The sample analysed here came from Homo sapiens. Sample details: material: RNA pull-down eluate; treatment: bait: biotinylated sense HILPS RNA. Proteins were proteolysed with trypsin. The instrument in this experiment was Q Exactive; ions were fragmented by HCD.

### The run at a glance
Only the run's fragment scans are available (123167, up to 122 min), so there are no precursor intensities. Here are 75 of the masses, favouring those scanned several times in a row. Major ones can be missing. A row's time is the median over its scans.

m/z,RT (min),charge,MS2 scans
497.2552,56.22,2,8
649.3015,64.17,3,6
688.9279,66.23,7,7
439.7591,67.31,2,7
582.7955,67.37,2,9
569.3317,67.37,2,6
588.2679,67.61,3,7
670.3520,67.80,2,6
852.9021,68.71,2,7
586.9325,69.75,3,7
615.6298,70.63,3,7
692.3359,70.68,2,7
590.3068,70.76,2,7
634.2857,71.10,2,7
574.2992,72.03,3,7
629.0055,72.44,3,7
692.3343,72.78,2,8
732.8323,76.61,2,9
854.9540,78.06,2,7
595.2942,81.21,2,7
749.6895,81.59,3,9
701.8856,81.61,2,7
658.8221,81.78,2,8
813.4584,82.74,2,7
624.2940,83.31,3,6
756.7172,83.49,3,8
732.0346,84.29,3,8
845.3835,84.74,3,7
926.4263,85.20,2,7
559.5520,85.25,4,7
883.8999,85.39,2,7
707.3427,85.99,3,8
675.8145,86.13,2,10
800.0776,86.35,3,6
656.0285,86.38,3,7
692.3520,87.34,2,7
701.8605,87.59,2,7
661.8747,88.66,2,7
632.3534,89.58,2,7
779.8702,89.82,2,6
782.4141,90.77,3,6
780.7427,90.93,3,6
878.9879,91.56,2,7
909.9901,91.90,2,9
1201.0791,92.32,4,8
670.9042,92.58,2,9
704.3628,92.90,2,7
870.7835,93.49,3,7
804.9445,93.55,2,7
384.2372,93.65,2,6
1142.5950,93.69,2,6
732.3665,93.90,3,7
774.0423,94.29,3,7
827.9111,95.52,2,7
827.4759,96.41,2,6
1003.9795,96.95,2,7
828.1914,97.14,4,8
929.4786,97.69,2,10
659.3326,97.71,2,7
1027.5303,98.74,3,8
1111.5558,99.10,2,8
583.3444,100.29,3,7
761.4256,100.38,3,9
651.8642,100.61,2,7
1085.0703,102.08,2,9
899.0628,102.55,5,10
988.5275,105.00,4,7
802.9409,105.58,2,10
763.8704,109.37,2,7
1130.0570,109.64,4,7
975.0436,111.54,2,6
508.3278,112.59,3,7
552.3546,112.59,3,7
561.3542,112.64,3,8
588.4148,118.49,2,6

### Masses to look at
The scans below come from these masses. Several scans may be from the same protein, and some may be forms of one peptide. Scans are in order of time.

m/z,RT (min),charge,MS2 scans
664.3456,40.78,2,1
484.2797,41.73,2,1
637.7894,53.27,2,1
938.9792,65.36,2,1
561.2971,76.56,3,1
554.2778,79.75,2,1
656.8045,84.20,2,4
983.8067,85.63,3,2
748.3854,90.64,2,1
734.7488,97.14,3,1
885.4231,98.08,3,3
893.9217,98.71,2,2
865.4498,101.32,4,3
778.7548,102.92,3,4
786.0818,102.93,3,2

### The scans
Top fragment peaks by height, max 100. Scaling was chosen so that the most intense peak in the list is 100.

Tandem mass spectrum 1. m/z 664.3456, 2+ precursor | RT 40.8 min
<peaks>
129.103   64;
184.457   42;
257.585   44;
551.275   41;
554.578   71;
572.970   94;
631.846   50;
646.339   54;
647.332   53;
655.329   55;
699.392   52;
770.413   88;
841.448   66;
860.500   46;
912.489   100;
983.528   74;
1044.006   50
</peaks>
Explained peaks: 129.103 -> y1-H2O, 655.329 -> p-NH3++, 770.413 -> y8, 841.448 -> y9, 912.489 -> y10, 983.528 -> y11
Candidate sequences: {"ASNAAAAAHTIGGSK with an M+1 precursor": "good"}
Source protein: Dual specificity tyrosine-phosphorylation-regulated kinase 2 (DYRK2, Q92630)

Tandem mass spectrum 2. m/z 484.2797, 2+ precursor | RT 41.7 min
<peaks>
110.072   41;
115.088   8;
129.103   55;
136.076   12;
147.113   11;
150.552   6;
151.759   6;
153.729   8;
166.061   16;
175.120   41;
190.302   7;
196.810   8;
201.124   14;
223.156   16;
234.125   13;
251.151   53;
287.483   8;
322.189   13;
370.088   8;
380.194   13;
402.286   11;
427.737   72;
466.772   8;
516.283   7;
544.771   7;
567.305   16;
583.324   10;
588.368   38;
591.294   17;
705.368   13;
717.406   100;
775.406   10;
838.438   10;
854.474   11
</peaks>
Explained peaks: 110.072 -> H immonium, 175.120 -> y1, 223.156 -> a2, 251.151 -> b2, 380.194 -> b3, 402.286 -> y3, 427.737 -> y6++, 588.368 -> y4, 717.406 -> y5, 854.474 -> y6
Candidate sequences: {"LHEWVKR": "firm"}
Source protein: Constitutive coactivator of PPAR-gamma-like protein 1 (FAM120A, Q9NZB2)

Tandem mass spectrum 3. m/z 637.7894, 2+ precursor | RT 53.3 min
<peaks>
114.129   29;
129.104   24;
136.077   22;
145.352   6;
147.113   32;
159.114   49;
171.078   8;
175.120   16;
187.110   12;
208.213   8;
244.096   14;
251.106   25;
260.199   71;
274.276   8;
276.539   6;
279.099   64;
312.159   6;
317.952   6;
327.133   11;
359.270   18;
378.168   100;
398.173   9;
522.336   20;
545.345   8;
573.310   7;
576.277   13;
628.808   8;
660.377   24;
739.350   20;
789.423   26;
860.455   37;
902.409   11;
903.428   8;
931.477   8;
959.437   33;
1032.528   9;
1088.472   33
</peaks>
Explained peaks: 136.077 -> Y immonium, 159.114 -> a2, 175.120 -> y1, 187.110 -> b2, 576.277 -> y5, 739.350 -> y6, 902.409 -> y7, 959.437 -> y8, 1088.472 -> y9
Candidate sequences: {"SVEGYYQESGR": "firm"}
Source protein: RecQ-like DNA helicase BLM (BLM, P54132)

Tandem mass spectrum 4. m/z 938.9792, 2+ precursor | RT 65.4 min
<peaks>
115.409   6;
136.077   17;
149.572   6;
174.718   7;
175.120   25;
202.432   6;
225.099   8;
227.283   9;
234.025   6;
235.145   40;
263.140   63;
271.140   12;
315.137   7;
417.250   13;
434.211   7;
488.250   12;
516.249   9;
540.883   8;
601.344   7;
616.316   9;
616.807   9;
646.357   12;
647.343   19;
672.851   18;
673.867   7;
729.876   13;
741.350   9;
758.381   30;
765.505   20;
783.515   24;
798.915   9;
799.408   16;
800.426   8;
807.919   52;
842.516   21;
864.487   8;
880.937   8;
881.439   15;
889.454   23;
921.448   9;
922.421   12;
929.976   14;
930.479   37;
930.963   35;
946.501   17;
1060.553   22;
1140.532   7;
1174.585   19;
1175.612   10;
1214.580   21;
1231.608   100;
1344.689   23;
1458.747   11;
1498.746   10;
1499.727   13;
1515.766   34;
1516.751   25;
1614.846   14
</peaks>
Explained peaks: 136.077 -> Y immonium, 175.120 -> y1, 235.145 -> a2, 263.140 -> b2, 271.140 -> int. VGN, 417.250 -> y3, 516.249 -> b5-NH3, 616.316 -> y11++, 646.357 -> b6, 647.343 -> y5, 672.851 -> y12++, 729.876 -> y13++, 758.381 -> y14++, 798.915 -> y15-H2O++, 799.408 -> b8-H2O, 807.919 -> y15++, 880.937 -> y16-NH3++, 881.439 -> y16-NH3++ 13C, 889.454 -> y16++, 929.976 -> p-H2O++, 930.479 -> p-NH3++, 946.501 -> y8, 1060.553 -> y9, 1174.585 -> y10, 1214.580 -> y11-NH3, 1231.608 -> y11, 1344.689 -> y12, 1458.747 -> y13, 1498.746 -> y14-NH3, 1515.766 -> y14, 1614.846 -> y15
Candidate sequences: {"VYVGNLGNNGNKTELER": "firm"}
Source protein: Serine/arginine-rich splicing factor 3 (SRSF3, P84103)

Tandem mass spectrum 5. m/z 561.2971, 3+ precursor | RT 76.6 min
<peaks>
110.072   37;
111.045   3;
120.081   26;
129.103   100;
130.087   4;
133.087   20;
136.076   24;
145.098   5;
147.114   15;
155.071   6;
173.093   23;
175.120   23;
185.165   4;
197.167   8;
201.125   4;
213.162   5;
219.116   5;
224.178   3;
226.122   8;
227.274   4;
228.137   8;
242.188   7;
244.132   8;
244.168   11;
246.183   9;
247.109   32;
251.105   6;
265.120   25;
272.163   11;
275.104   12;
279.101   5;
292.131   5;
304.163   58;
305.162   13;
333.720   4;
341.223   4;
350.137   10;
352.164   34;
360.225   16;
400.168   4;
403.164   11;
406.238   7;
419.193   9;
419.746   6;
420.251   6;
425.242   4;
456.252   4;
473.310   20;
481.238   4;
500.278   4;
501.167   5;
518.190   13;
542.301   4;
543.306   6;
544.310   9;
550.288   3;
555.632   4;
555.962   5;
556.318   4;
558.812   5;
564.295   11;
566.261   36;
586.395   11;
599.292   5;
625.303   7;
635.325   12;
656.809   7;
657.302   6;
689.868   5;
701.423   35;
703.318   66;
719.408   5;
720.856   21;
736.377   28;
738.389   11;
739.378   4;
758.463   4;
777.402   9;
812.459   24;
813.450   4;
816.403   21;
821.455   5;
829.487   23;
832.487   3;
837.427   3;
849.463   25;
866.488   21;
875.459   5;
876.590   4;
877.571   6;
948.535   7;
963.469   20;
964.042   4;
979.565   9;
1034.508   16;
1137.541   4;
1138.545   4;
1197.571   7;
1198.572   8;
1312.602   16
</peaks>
Explained peaks: 110.072 -> H immonium, 120.081 -> F immonium, 136.076 -> Y immonium, 175.120 -> y1, 219.116 -> int. AF, 224.178 -> b2-H2O, 242.188 -> b2, 244.132 -> int. KD, 251.105 -> int. DY-CO, 279.101 -> int. DY, 304.163 -> y2, 350.137 -> int. DYA, 352.164 -> y5++, 419.193 -> y3, 555.632 -> p-NH3+++, 555.962 -> p-NH3+++ 13C, 558.812 -> b9++, 566.261 -> y4, 599.292 -> y9++, 656.809 -> y10++, 689.868 -> b11++, 703.318 -> y5, 719.408 -> b6, 720.856 -> y11++, 777.402 -> y12++, 816.403 -> y6, 849.463 -> b7-NH3, 866.488 -> b7, 963.469 -> y7, 979.565 -> b8, 1034.508 -> y8, 1197.571 -> y9, 1198.572 -> y9 13C, 1312.602 -> y10
Candidate sequences: {"KLKDYAFIHFDER": "firm"}
Source protein: Heterogeneous nuclear ribonucleoprotein Q (SYNCRIP, O60506)

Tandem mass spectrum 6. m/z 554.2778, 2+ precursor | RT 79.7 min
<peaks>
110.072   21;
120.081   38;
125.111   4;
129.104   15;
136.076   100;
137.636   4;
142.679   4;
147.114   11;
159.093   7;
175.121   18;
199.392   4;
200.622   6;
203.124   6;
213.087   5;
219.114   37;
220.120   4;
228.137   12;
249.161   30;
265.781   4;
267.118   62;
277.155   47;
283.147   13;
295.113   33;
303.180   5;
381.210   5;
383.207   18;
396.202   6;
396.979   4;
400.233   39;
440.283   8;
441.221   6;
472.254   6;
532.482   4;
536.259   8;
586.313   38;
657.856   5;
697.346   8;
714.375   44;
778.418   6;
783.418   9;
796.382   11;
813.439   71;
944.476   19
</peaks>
Explained peaks: 136.076 -> Y immonium, 159.093 -> W immonium, 175.121 -> y1, 200.622 -> y4++, 228.137 -> int. VQ, 267.118 -> a2, 295.113 -> b2, 303.180 -> y3, 383.207 -> y4-NH3, 400.233 -> y4, 586.313 -> y5, 697.346 -> y6-NH3, 714.375 -> y6, 813.439 -> y7, 944.476 -> y8
Candidate sequences: {"YMVQWPGAR": "firm"}
Source protein: Constitutive coactivator of PPAR-gamma-like protein 1 (FAM120A, Q9NZB2)

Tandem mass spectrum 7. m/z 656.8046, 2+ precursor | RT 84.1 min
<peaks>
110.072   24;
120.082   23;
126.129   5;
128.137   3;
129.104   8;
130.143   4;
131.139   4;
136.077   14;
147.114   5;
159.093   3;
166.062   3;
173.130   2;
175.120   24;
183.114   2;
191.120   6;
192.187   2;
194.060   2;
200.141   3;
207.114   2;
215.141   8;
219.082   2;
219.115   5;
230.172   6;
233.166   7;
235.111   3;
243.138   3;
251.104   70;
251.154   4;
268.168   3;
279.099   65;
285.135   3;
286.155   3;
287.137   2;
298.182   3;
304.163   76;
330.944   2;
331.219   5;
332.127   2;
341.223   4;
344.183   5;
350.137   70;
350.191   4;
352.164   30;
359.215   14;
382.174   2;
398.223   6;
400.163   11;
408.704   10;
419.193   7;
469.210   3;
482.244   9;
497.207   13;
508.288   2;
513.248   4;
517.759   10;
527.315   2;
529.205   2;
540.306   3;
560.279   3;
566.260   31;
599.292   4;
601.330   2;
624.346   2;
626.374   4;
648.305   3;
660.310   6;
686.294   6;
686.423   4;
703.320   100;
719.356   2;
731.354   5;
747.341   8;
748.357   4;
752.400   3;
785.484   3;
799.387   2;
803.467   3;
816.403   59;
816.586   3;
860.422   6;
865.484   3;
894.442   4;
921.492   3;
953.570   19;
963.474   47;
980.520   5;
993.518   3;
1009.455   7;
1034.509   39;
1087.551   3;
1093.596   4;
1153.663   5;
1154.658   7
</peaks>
Compared with scan 5, the neutral mass is about 369.27 Da lighter. The peaks in common include that scan's y3, y4, y5, y5++, y6, y7, y8 and y9++. Shifted by that mass: that scan's b6 to 350.137 (b3 here), b7 to 497.207 (b4 here).
Explained peaks: 110.072 -> H immonium, 120.082 -> F immonium, 136.077 -> Y immonium, 175.120 -> y1, 191.120 -> int. AF-CO, 207.114 -> int. YA-CO, 219.115 -> int. AF, 235.111 -> int. YA, 251.104 -> a2, 251.154 -> int. IH, 279.099 -> b2, 285.135 -> int. HF, 286.155 -> y2-H2O, 287.137 -> y2-NH3, 304.163 -> y2, 332.127 -> b3-H2O, 350.137 -> b3, 352.164 -> y5++, 398.223 -> int. FIH, 400.163 -> int. HFD, 408.704 -> y6++, 419.193 -> y3, 469.210 -> a4, 482.244 -> y7++, 497.207 -> b4, 513.248 -> int. IHFD, 517.759 -> y8++, 529.205 -> int. HFDE, 566.260 -> y4, 599.292 -> y9++, 686.294 -> y5-NH3, 703.320 -> y5, 816.403 -> y6, 963.474 -> y7, 1009.455 -> b8, 1034.509 -> y8
Candidate sequences: {"DYAFIHFDER": "firm"}
Source protein: Heterogeneous nuclear ribonucleoprotein Q (SYNCRIP, O60506)

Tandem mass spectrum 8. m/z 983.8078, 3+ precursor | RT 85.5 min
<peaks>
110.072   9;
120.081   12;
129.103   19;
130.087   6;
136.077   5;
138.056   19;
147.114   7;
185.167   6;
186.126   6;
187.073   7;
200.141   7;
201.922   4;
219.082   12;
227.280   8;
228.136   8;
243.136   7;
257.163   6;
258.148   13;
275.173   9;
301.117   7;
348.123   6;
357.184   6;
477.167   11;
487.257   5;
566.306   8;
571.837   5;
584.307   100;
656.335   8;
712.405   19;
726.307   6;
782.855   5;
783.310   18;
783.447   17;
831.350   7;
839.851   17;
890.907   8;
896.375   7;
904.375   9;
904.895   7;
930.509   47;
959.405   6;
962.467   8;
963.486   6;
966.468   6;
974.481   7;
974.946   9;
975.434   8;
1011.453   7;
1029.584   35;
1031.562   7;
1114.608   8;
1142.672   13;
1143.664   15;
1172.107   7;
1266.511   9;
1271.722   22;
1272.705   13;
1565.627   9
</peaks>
Explained peaks: 120.081 -> F immonium, 129.103 -> y1-H2O, 130.087 -> y1-NH3, 147.114 -> y1, 186.126 -> int. GK, 187.073 -> int. EG, 200.141 -> int. AK, 219.082 -> b2, 228.136 -> int. NI, 243.136 -> int. LE, 257.163 -> y2-H2O, 258.148 -> y2-NH3, 275.173 -> y2, 301.117 -> int. GEN, 348.123 -> b3, 477.167 -> b4, 487.257 -> y4, 566.306 -> y5-H2O, 571.837 -> y10++, 584.307 -> y5, 712.405 -> y6, 783.310 -> b14++, 783.447 -> y7, 831.350 -> b15-NH3++, 839.851 -> b15++, 904.375 -> b16++, 930.509 -> y8, 1029.584 -> y9, 1142.672 -> y10, 1271.722 -> y11, 1565.627 -> b14
Candidate sequences: {"AM(ox)EEMN(deam)GKDLEGENIEIVFAKPPDQK": "fair", "AM(ox)EEMNGKDLEGEN(deam)IEIVFAKPPDQK": "speculative"}
Source protein: Heterogeneous nuclear ribonucleoprotein Q (SYNCRIP, O60506)

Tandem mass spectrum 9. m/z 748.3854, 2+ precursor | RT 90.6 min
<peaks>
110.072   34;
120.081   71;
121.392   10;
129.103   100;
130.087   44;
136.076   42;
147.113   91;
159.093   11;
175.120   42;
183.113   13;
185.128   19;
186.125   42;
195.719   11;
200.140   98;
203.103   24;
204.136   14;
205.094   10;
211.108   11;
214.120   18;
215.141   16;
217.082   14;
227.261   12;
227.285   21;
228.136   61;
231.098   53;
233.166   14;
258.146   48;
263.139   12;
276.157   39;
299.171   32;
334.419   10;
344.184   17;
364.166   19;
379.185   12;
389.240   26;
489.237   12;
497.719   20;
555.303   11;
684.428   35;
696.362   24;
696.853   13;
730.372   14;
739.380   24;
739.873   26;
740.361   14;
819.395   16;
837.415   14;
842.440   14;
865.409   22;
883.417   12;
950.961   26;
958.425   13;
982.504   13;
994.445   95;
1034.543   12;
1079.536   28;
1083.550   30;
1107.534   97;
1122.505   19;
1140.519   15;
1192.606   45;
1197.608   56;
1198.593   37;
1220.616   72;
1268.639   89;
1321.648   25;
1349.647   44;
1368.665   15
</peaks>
Explained peaks: 129.103 -> y1-H2O, 130.087 -> y1-NH3, 147.113 -> y1, 185.128 -> int. LA, 200.140 -> a2, 211.108 -> b2-NH3, 228.136 -> b2, 258.146 -> y2-H2O, 276.157 -> y2, 299.171 -> b3, 389.240 -> y3, 696.362 -> b7-H2O, 739.380 -> p-H2O++, 739.873 -> p-NH3++, 837.415 -> a8, 865.409 -> b8, 982.504 -> y8, 994.445 -> b9, 1079.536 -> a10, 1083.550 -> y9, 1107.534 -> b10, 1197.608 -> y10, 1220.616 -> b11, 1268.639 -> y11, 1349.647 -> b12
Candidate sequences: {"NLANTVTEEILEK, carrying a sodium ion in place of a proton (+21.982 Da) at an undetermined site": "good"}
Source protein: Heterogeneous nuclear ribonucleoprotein Q (SYNCRIP, O60506)

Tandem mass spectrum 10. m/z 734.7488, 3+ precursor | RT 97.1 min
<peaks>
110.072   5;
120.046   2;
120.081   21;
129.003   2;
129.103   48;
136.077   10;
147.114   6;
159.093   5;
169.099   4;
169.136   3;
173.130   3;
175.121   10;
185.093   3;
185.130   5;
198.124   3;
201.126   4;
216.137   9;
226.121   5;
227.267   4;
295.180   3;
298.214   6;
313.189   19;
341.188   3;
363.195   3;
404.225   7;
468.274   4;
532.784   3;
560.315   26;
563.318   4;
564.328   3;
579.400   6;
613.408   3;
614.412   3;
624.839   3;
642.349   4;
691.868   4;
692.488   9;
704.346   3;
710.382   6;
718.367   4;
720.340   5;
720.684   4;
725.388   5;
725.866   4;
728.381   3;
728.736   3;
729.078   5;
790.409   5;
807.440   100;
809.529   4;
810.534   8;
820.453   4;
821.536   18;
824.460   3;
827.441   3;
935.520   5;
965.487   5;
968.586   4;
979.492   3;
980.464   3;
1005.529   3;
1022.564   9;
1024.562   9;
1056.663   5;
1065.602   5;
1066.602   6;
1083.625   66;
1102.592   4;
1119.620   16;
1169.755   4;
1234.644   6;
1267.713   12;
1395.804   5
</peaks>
Explained peaks: 120.081 -> F immonium, 173.130 -> int. SL-CO, 175.121 -> y1, 185.093 -> int. PS, 198.124 -> int. SK-H2O, 201.126 -> int. SL, 216.137 -> int. SK, 295.180 -> int. PSK-H2O, 313.189 -> int. PSK, 363.195 -> y3, 404.225 -> y7++, 468.274 -> y8++, 560.315 -> y10++, 563.318 -> y5, 579.400 -> b5, 692.488 -> b6, 710.382 -> y6, 728.736 -> p-H2O+++, 729.078 -> p-NH3+++, 790.409 -> y7-NH3, 807.440 -> y7, 820.453 -> b14++, 821.536 -> b7, 935.520 -> y8, 968.586 -> b8, 1005.529 -> y9-NH3, 1022.564 -> y9, 1065.602 -> b9-H2O, 1066.602 -> b9-NH3, 1083.625 -> b9, 1102.592 -> y10-NH3, 1119.620 -> y10, 1234.644 -> y11, 1267.713 -> b11, 1395.804 -> b12
Candidate sequences: {"RPVLLIEFDPSKPFSLTSR": "firm"}
Source protein: DNA repair endonuclease XPF (ERCC4, Q92889)

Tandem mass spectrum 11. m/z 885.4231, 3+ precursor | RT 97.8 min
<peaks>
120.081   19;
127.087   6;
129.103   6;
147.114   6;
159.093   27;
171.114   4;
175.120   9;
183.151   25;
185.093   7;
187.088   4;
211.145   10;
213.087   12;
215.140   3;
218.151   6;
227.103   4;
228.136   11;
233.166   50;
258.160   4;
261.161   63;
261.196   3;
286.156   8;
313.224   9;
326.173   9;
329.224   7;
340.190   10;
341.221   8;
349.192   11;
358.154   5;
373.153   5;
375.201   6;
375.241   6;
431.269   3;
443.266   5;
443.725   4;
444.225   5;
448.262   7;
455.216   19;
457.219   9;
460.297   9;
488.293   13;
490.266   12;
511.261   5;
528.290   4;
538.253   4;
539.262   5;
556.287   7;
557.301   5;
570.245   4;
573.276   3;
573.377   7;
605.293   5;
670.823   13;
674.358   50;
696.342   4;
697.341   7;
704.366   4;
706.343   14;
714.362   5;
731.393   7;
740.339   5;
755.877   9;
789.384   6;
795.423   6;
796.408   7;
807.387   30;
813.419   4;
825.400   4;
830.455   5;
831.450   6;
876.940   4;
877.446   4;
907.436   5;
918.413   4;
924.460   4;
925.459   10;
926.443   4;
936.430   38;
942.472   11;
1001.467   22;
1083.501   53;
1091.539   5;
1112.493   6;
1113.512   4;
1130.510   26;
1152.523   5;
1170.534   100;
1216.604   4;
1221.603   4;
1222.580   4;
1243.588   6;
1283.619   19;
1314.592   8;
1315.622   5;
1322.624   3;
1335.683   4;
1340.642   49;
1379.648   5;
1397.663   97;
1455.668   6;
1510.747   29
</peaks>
Explained peaks: 129.103 -> y1-H2O, 147.114 -> y1, 159.093 -> W immonium, 218.151 -> y2, 258.160 -> a2, 286.156 -> b2, 326.173 -> int. DPI, 340.190 -> int. PIE, 349.192 -> y3, 358.154 -> int. WGN, 373.153 -> int. WAD, 443.725 -> y8++, 448.262 -> y4, 455.216 -> int. DPIE, 457.219 -> b4, 538.253 -> int. PDPEV, 539.262 -> b5-NH3, 556.287 -> b5, 670.823 -> y12++, 674.358 -> y6, 696.342 -> b7-H2O, 697.341 -> b7-NH3, 714.362 -> b7, 789.384 -> y7, 795.423 -> b8-H2O, 796.408 -> b8-NH3, 813.419 -> b8, 924.460 -> b9-H2O, 925.459 -> b9-NH3, 942.472 -> b9, 1001.467 -> y9, 1112.493 -> y10-H2O, 1130.510 -> y10, 1243.588 -> y11, 1322.624 -> y12-H2O, 1340.642 -> y12, 1455.668 -> y13
Candidate sequences: {"VWGNVGTVEWADPIEDPDPEVMAK": "firm"}
Source protein: Heterogeneous nuclear ribonucleoprotein Q (SYNCRIP, O60506)
Probable second peptide in the scan: LFIGGLSFETTDDSLR/2 at m/z 885.95, with 175.120 -> y1, 261.161 -> b2, 431.269 -> b4, 490.266 -> y4, 605.293 -> y5, 706.343 -> y6, 807.387 -> y7, 936.430 -> y8, 1083.501 -> y9, 1170.534 -> y10, 1283.619 -> y11, 1397.663 -> y13, 1510.747 -> y14

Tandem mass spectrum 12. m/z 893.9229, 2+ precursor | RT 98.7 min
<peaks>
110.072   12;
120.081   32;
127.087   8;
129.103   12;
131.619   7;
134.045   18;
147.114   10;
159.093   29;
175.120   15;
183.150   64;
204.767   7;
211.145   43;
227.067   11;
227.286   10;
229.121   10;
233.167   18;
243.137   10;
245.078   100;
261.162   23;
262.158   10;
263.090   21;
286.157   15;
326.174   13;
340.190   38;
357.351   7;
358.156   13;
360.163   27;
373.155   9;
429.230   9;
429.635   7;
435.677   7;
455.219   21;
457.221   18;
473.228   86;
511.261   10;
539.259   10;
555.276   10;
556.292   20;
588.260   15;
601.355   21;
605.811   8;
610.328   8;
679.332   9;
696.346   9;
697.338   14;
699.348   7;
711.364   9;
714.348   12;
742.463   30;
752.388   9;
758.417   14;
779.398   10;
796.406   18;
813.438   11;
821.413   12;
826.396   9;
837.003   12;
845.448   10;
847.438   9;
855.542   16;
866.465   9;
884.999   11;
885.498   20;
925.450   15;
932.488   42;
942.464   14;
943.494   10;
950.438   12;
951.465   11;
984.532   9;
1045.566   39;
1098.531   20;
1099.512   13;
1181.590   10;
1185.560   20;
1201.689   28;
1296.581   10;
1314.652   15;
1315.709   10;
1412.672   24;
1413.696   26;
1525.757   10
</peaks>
Relative to scan 11, the neutral mass is about 867.42 Da lighter. The peaks in common include that scan's b2, b4, b5, b7 and b9. Shifted by that mass: that scan's y9 to 134.045 (y1 here), y10 to 263.090 (y2 here), y12 to 473.228 (y4 here), y13 to 588.260 (y5 here).
Explained peaks: 134.045 -> y1, 159.093 -> W immonium, 245.078 -> y2-H2O, 263.090 -> y2, 286.157 -> b2, 326.174 -> int. DPI, 340.190 -> int. PIE, 358.156 -> y3-H2O, 373.155 -> int. WAD, 429.230 -> a4, 455.219 -> y4-H2O, 457.221 -> b4, 473.228 -> y4, 539.259 -> b5-NH3, 556.292 -> b5, 588.260 -> y5, 696.346 -> b7-H2O, 697.338 -> b7-NH3, 714.348 -> b7, 796.406 -> b8-NH3, 813.438 -> b8, 925.450 -> b9-NH3, 942.464 -> b9, 1181.590 -> b11-H2O, 1296.581 -> b12-H2O
Candidate sequences: {"VWGNVGTVEWADPIED": "firm"}
Source protein: Heterogeneous nuclear ribonucleoprotein Q (SYNCRIP, O60506)

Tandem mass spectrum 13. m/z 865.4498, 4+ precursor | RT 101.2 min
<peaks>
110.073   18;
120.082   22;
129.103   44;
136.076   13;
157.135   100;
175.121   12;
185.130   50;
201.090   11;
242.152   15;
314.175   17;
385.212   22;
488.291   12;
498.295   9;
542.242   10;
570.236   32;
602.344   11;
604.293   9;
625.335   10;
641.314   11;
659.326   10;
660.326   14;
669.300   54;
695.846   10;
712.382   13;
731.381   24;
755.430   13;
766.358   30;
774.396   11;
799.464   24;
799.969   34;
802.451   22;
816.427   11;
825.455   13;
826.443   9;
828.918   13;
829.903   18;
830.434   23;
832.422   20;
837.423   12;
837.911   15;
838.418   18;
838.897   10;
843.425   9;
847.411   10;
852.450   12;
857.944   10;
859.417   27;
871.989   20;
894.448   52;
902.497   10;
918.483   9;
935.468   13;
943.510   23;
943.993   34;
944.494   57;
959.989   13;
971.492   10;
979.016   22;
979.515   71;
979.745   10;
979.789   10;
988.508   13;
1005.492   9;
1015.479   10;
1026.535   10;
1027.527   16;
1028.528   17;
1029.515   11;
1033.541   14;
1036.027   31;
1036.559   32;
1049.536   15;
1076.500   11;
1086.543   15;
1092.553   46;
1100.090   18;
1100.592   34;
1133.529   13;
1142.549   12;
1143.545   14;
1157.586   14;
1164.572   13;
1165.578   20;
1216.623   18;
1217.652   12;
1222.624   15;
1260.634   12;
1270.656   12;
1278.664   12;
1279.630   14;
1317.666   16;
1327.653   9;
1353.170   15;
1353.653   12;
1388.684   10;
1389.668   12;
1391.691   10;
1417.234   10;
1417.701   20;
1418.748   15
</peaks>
Explained peaks: 110.073 -> H immonium, 120.082 -> F immonium, 129.103 -> y1-H2O, 157.135 -> a2, 185.130 -> b2, 242.152 -> int. GAL, 314.175 -> b3, 385.212 -> b4, 488.291 -> y4, 498.295 -> b5, 625.335 -> y5, 659.326 -> b12++, 712.382 -> y6, 755.430 -> b7, 825.455 -> y7, 828.918 -> y14-H2O++, 837.911 -> y14++, 838.418 -> y14++ 13C, 894.448 -> y15++, 902.497 -> b8, 935.468 -> y16-NH3++, 943.993 -> y16++, 944.494 -> y16++ 13C, 979.515 -> y17++, 1027.527 -> y9, 1028.528 -> y9 13C, 1036.027 -> y18++, 1086.543 -> b20-NH3++, 1100.090 -> y20++, 1100.592 -> y20++ 13C, 1142.549 -> y10, 1143.545 -> y10 13C, 1157.586 -> y21++, 1216.623 -> b22++, 1260.634 -> b11, 1270.656 -> y11, 1317.666 -> b24++, 1388.684 -> b13, 1417.701 -> y12
Candidate sequences: {"AIEALKEFNEDGALAVLQ(deam)QFKDSDLSHVQNK": "tentative", "AIEALKEFNEDGALAVLQQ(deam)FKDSDLSHVQNK": "speculative", "AIEALKEFNEDGALAVLQQFKDSDLSHVQNK with an M+1 precursor": "speculative"}
Source protein: Heterogeneous nuclear ribonucleoprotein Q (SYNCRIP, O60506)

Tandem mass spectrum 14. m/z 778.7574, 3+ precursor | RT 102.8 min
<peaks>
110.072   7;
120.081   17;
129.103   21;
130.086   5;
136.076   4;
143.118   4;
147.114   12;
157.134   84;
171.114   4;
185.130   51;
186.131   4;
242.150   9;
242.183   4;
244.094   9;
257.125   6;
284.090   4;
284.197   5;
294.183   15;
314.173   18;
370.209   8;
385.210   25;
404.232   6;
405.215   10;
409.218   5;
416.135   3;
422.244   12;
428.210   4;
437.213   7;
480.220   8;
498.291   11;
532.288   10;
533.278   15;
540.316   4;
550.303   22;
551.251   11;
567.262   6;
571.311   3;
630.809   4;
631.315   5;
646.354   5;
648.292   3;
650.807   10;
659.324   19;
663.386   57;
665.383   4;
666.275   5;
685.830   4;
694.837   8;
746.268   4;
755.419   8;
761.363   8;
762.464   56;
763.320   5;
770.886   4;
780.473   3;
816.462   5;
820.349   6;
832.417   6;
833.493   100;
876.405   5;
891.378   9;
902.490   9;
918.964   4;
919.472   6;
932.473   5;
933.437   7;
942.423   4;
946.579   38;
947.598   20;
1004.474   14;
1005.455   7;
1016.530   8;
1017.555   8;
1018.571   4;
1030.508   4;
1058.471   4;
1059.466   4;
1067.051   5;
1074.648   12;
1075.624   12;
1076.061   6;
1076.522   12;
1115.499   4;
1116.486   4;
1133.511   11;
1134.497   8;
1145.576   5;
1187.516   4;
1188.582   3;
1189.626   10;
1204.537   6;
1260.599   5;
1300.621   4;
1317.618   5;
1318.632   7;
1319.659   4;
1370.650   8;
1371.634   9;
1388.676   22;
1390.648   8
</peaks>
Explained peaks: 120.081 -> F immonium, 129.103 -> y1-H2O, 130.086 -> y1-NH3, 143.118 -> int. AV-CO, 147.114 -> y1, 157.134 -> a2, 171.114 -> int. AV, 185.130 -> b2, 186.131 -> b2 13C, 242.150 -> int. LQ, 244.094 -> int. NE, 257.125 -> int. QQ, 284.197 -> int. LAV, 294.183 -> y2, 314.173 -> b3, 370.209 -> int. LQQ, 385.210 -> b4, 404.232 -> y3-H2O, 405.215 -> y3-NH3, 422.244 -> y3, 498.291 -> b5, 532.288 -> y4-H2O, 533.278 -> y4-NH3, 550.303 -> y4, 630.809 -> b11++, 631.315 -> b11++ 13C, 646.354 -> y5-NH3, 650.807 -> b12-NH3++, 659.324 -> b12++, 663.386 -> y5, 685.830 -> b13-H2O++, 694.837 -> b13++, 755.419 -> b7, 762.464 -> y6, 816.462 -> y7-NH3, 833.493 -> y7, 902.490 -> b8, 918.964 -> y16++, 919.472 -> y16++ 13C, 946.579 -> y8, 1016.530 -> b9, 1067.051 -> y19-NH3++, 1074.648 -> y10, 1145.576 -> b10, 1260.599 -> b11, 1300.621 -> b12-NH3, 1317.618 -> b12, 1318.632 -> b12 13C, 1370.650 -> b13-H2O, 1371.634 -> b13-NH3, 1388.676 -> b13
Candidate sequences: {"AIEALKEFNEDGALAVLQQFK": "firm"}
Source protein: Heterogeneous nuclear ribonucleoprotein Q (SYNCRIP, O60506)

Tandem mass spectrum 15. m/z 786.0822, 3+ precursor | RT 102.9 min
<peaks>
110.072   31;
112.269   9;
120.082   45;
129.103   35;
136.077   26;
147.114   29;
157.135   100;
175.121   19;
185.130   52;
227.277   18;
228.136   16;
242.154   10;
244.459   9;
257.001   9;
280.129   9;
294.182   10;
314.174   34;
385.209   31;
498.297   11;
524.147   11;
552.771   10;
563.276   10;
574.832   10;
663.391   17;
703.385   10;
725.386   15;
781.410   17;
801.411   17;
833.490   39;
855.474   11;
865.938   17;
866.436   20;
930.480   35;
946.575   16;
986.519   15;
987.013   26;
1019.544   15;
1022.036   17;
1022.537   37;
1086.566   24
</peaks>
Compared with scan 14, this peptide measures about 21.97 Da heavier. Recurring here: scan 14's b3, b4, b5, y1, y2, y5, y7 and y8.
Explained peaks: 120.082 -> F immonium, 129.103 -> y1-H2O, 147.114 -> y1, 157.135 -> a2, 185.130 -> b2, 242.154 -> int. LQ, 294.182 -> y2, 314.174 -> b3, 385.209 -> b4, 498.297 -> b5, 663.391 -> y5, 801.411 -> y14++, 833.490 -> y7, 865.938 -> y15++, 866.436 -> y15++ 13C, 946.575 -> y8, 986.519 -> y17++, 987.013 -> y17++ 13C, 1022.036 -> y18++, 1022.537 -> y18++ 13C, 1086.566 -> y19++
Candidate sequences: {"AIEALKEFNEDGALAVLQQFK, carrying a sodium ion in place of a proton (+21.982 Da) at an undetermined site": "good"}
Source protein: Heterogeneous nuclear ribonucleoprotein Q (SYNCRIP, O60506)

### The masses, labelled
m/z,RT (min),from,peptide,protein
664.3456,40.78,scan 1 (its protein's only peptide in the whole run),ASNAAAAAHTIGGSK with an M+1 precursor,DYRK2 (rests on one peptide)
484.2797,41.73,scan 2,LHEWVKR,FAM120A
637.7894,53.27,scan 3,SVEGYYQESGR,BLM
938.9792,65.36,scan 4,VYVGNLGNNGNKTELER,SRSF3
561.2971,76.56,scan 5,KLKDYAFIHFDER,SYNCRIP
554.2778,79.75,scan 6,YMVQWPGAR,FAM120A
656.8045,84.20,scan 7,DYAFIHFDER,SYNCRIP
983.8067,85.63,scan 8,AM(ox)EEMN(deam)GKDLEGENIEIVFAKPPDQK (site uncertain),SYNCRIP
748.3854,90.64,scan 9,"NLANTVTEEILEK plus a sodium ion in place of a proton (+21.982 Da), site not determined",SYNCRIP
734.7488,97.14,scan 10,RPVLLIEFDPSKPFSLTSR,ERCC4
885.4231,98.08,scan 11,VWGNVGTVEWADPIEDPDPEVMAK,SYNCRIP
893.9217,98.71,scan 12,VWGNVGTVEWADPIED,SYNCRIP
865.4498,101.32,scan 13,AIEALKEFNEDGALAVLQ(deam)QFKDSDLSHVQNK (modification uncertain),SYNCRIP
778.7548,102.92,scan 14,AIEALKEFNEDGALAVLQQFK,SYNCRIP
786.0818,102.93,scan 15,"AIEALKEFNEDGALAVLQQFK plus a sodium ion in place of a proton (+21.982 Da), site not determined",SYNCRIP

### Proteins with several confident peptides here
- Scans 2 and 6: 2 peptides of Constitutive coactivator of PPAR-gamma-like protein 1 (FAM120A, Q9NZB2). These scans cover residues 105-111 and 721-729 of its 1118 residues.
- Scans 5, 7, 8, 9, 11, 12, 13, 14 and 15: 8 peptides of Heterogeneous nuclear ribonucleoprotein Q (SYNCRIP, O60506). These scans cover residues 61-91, 313-336, 344-356, 369-381 and 387-412 of its 623 residues.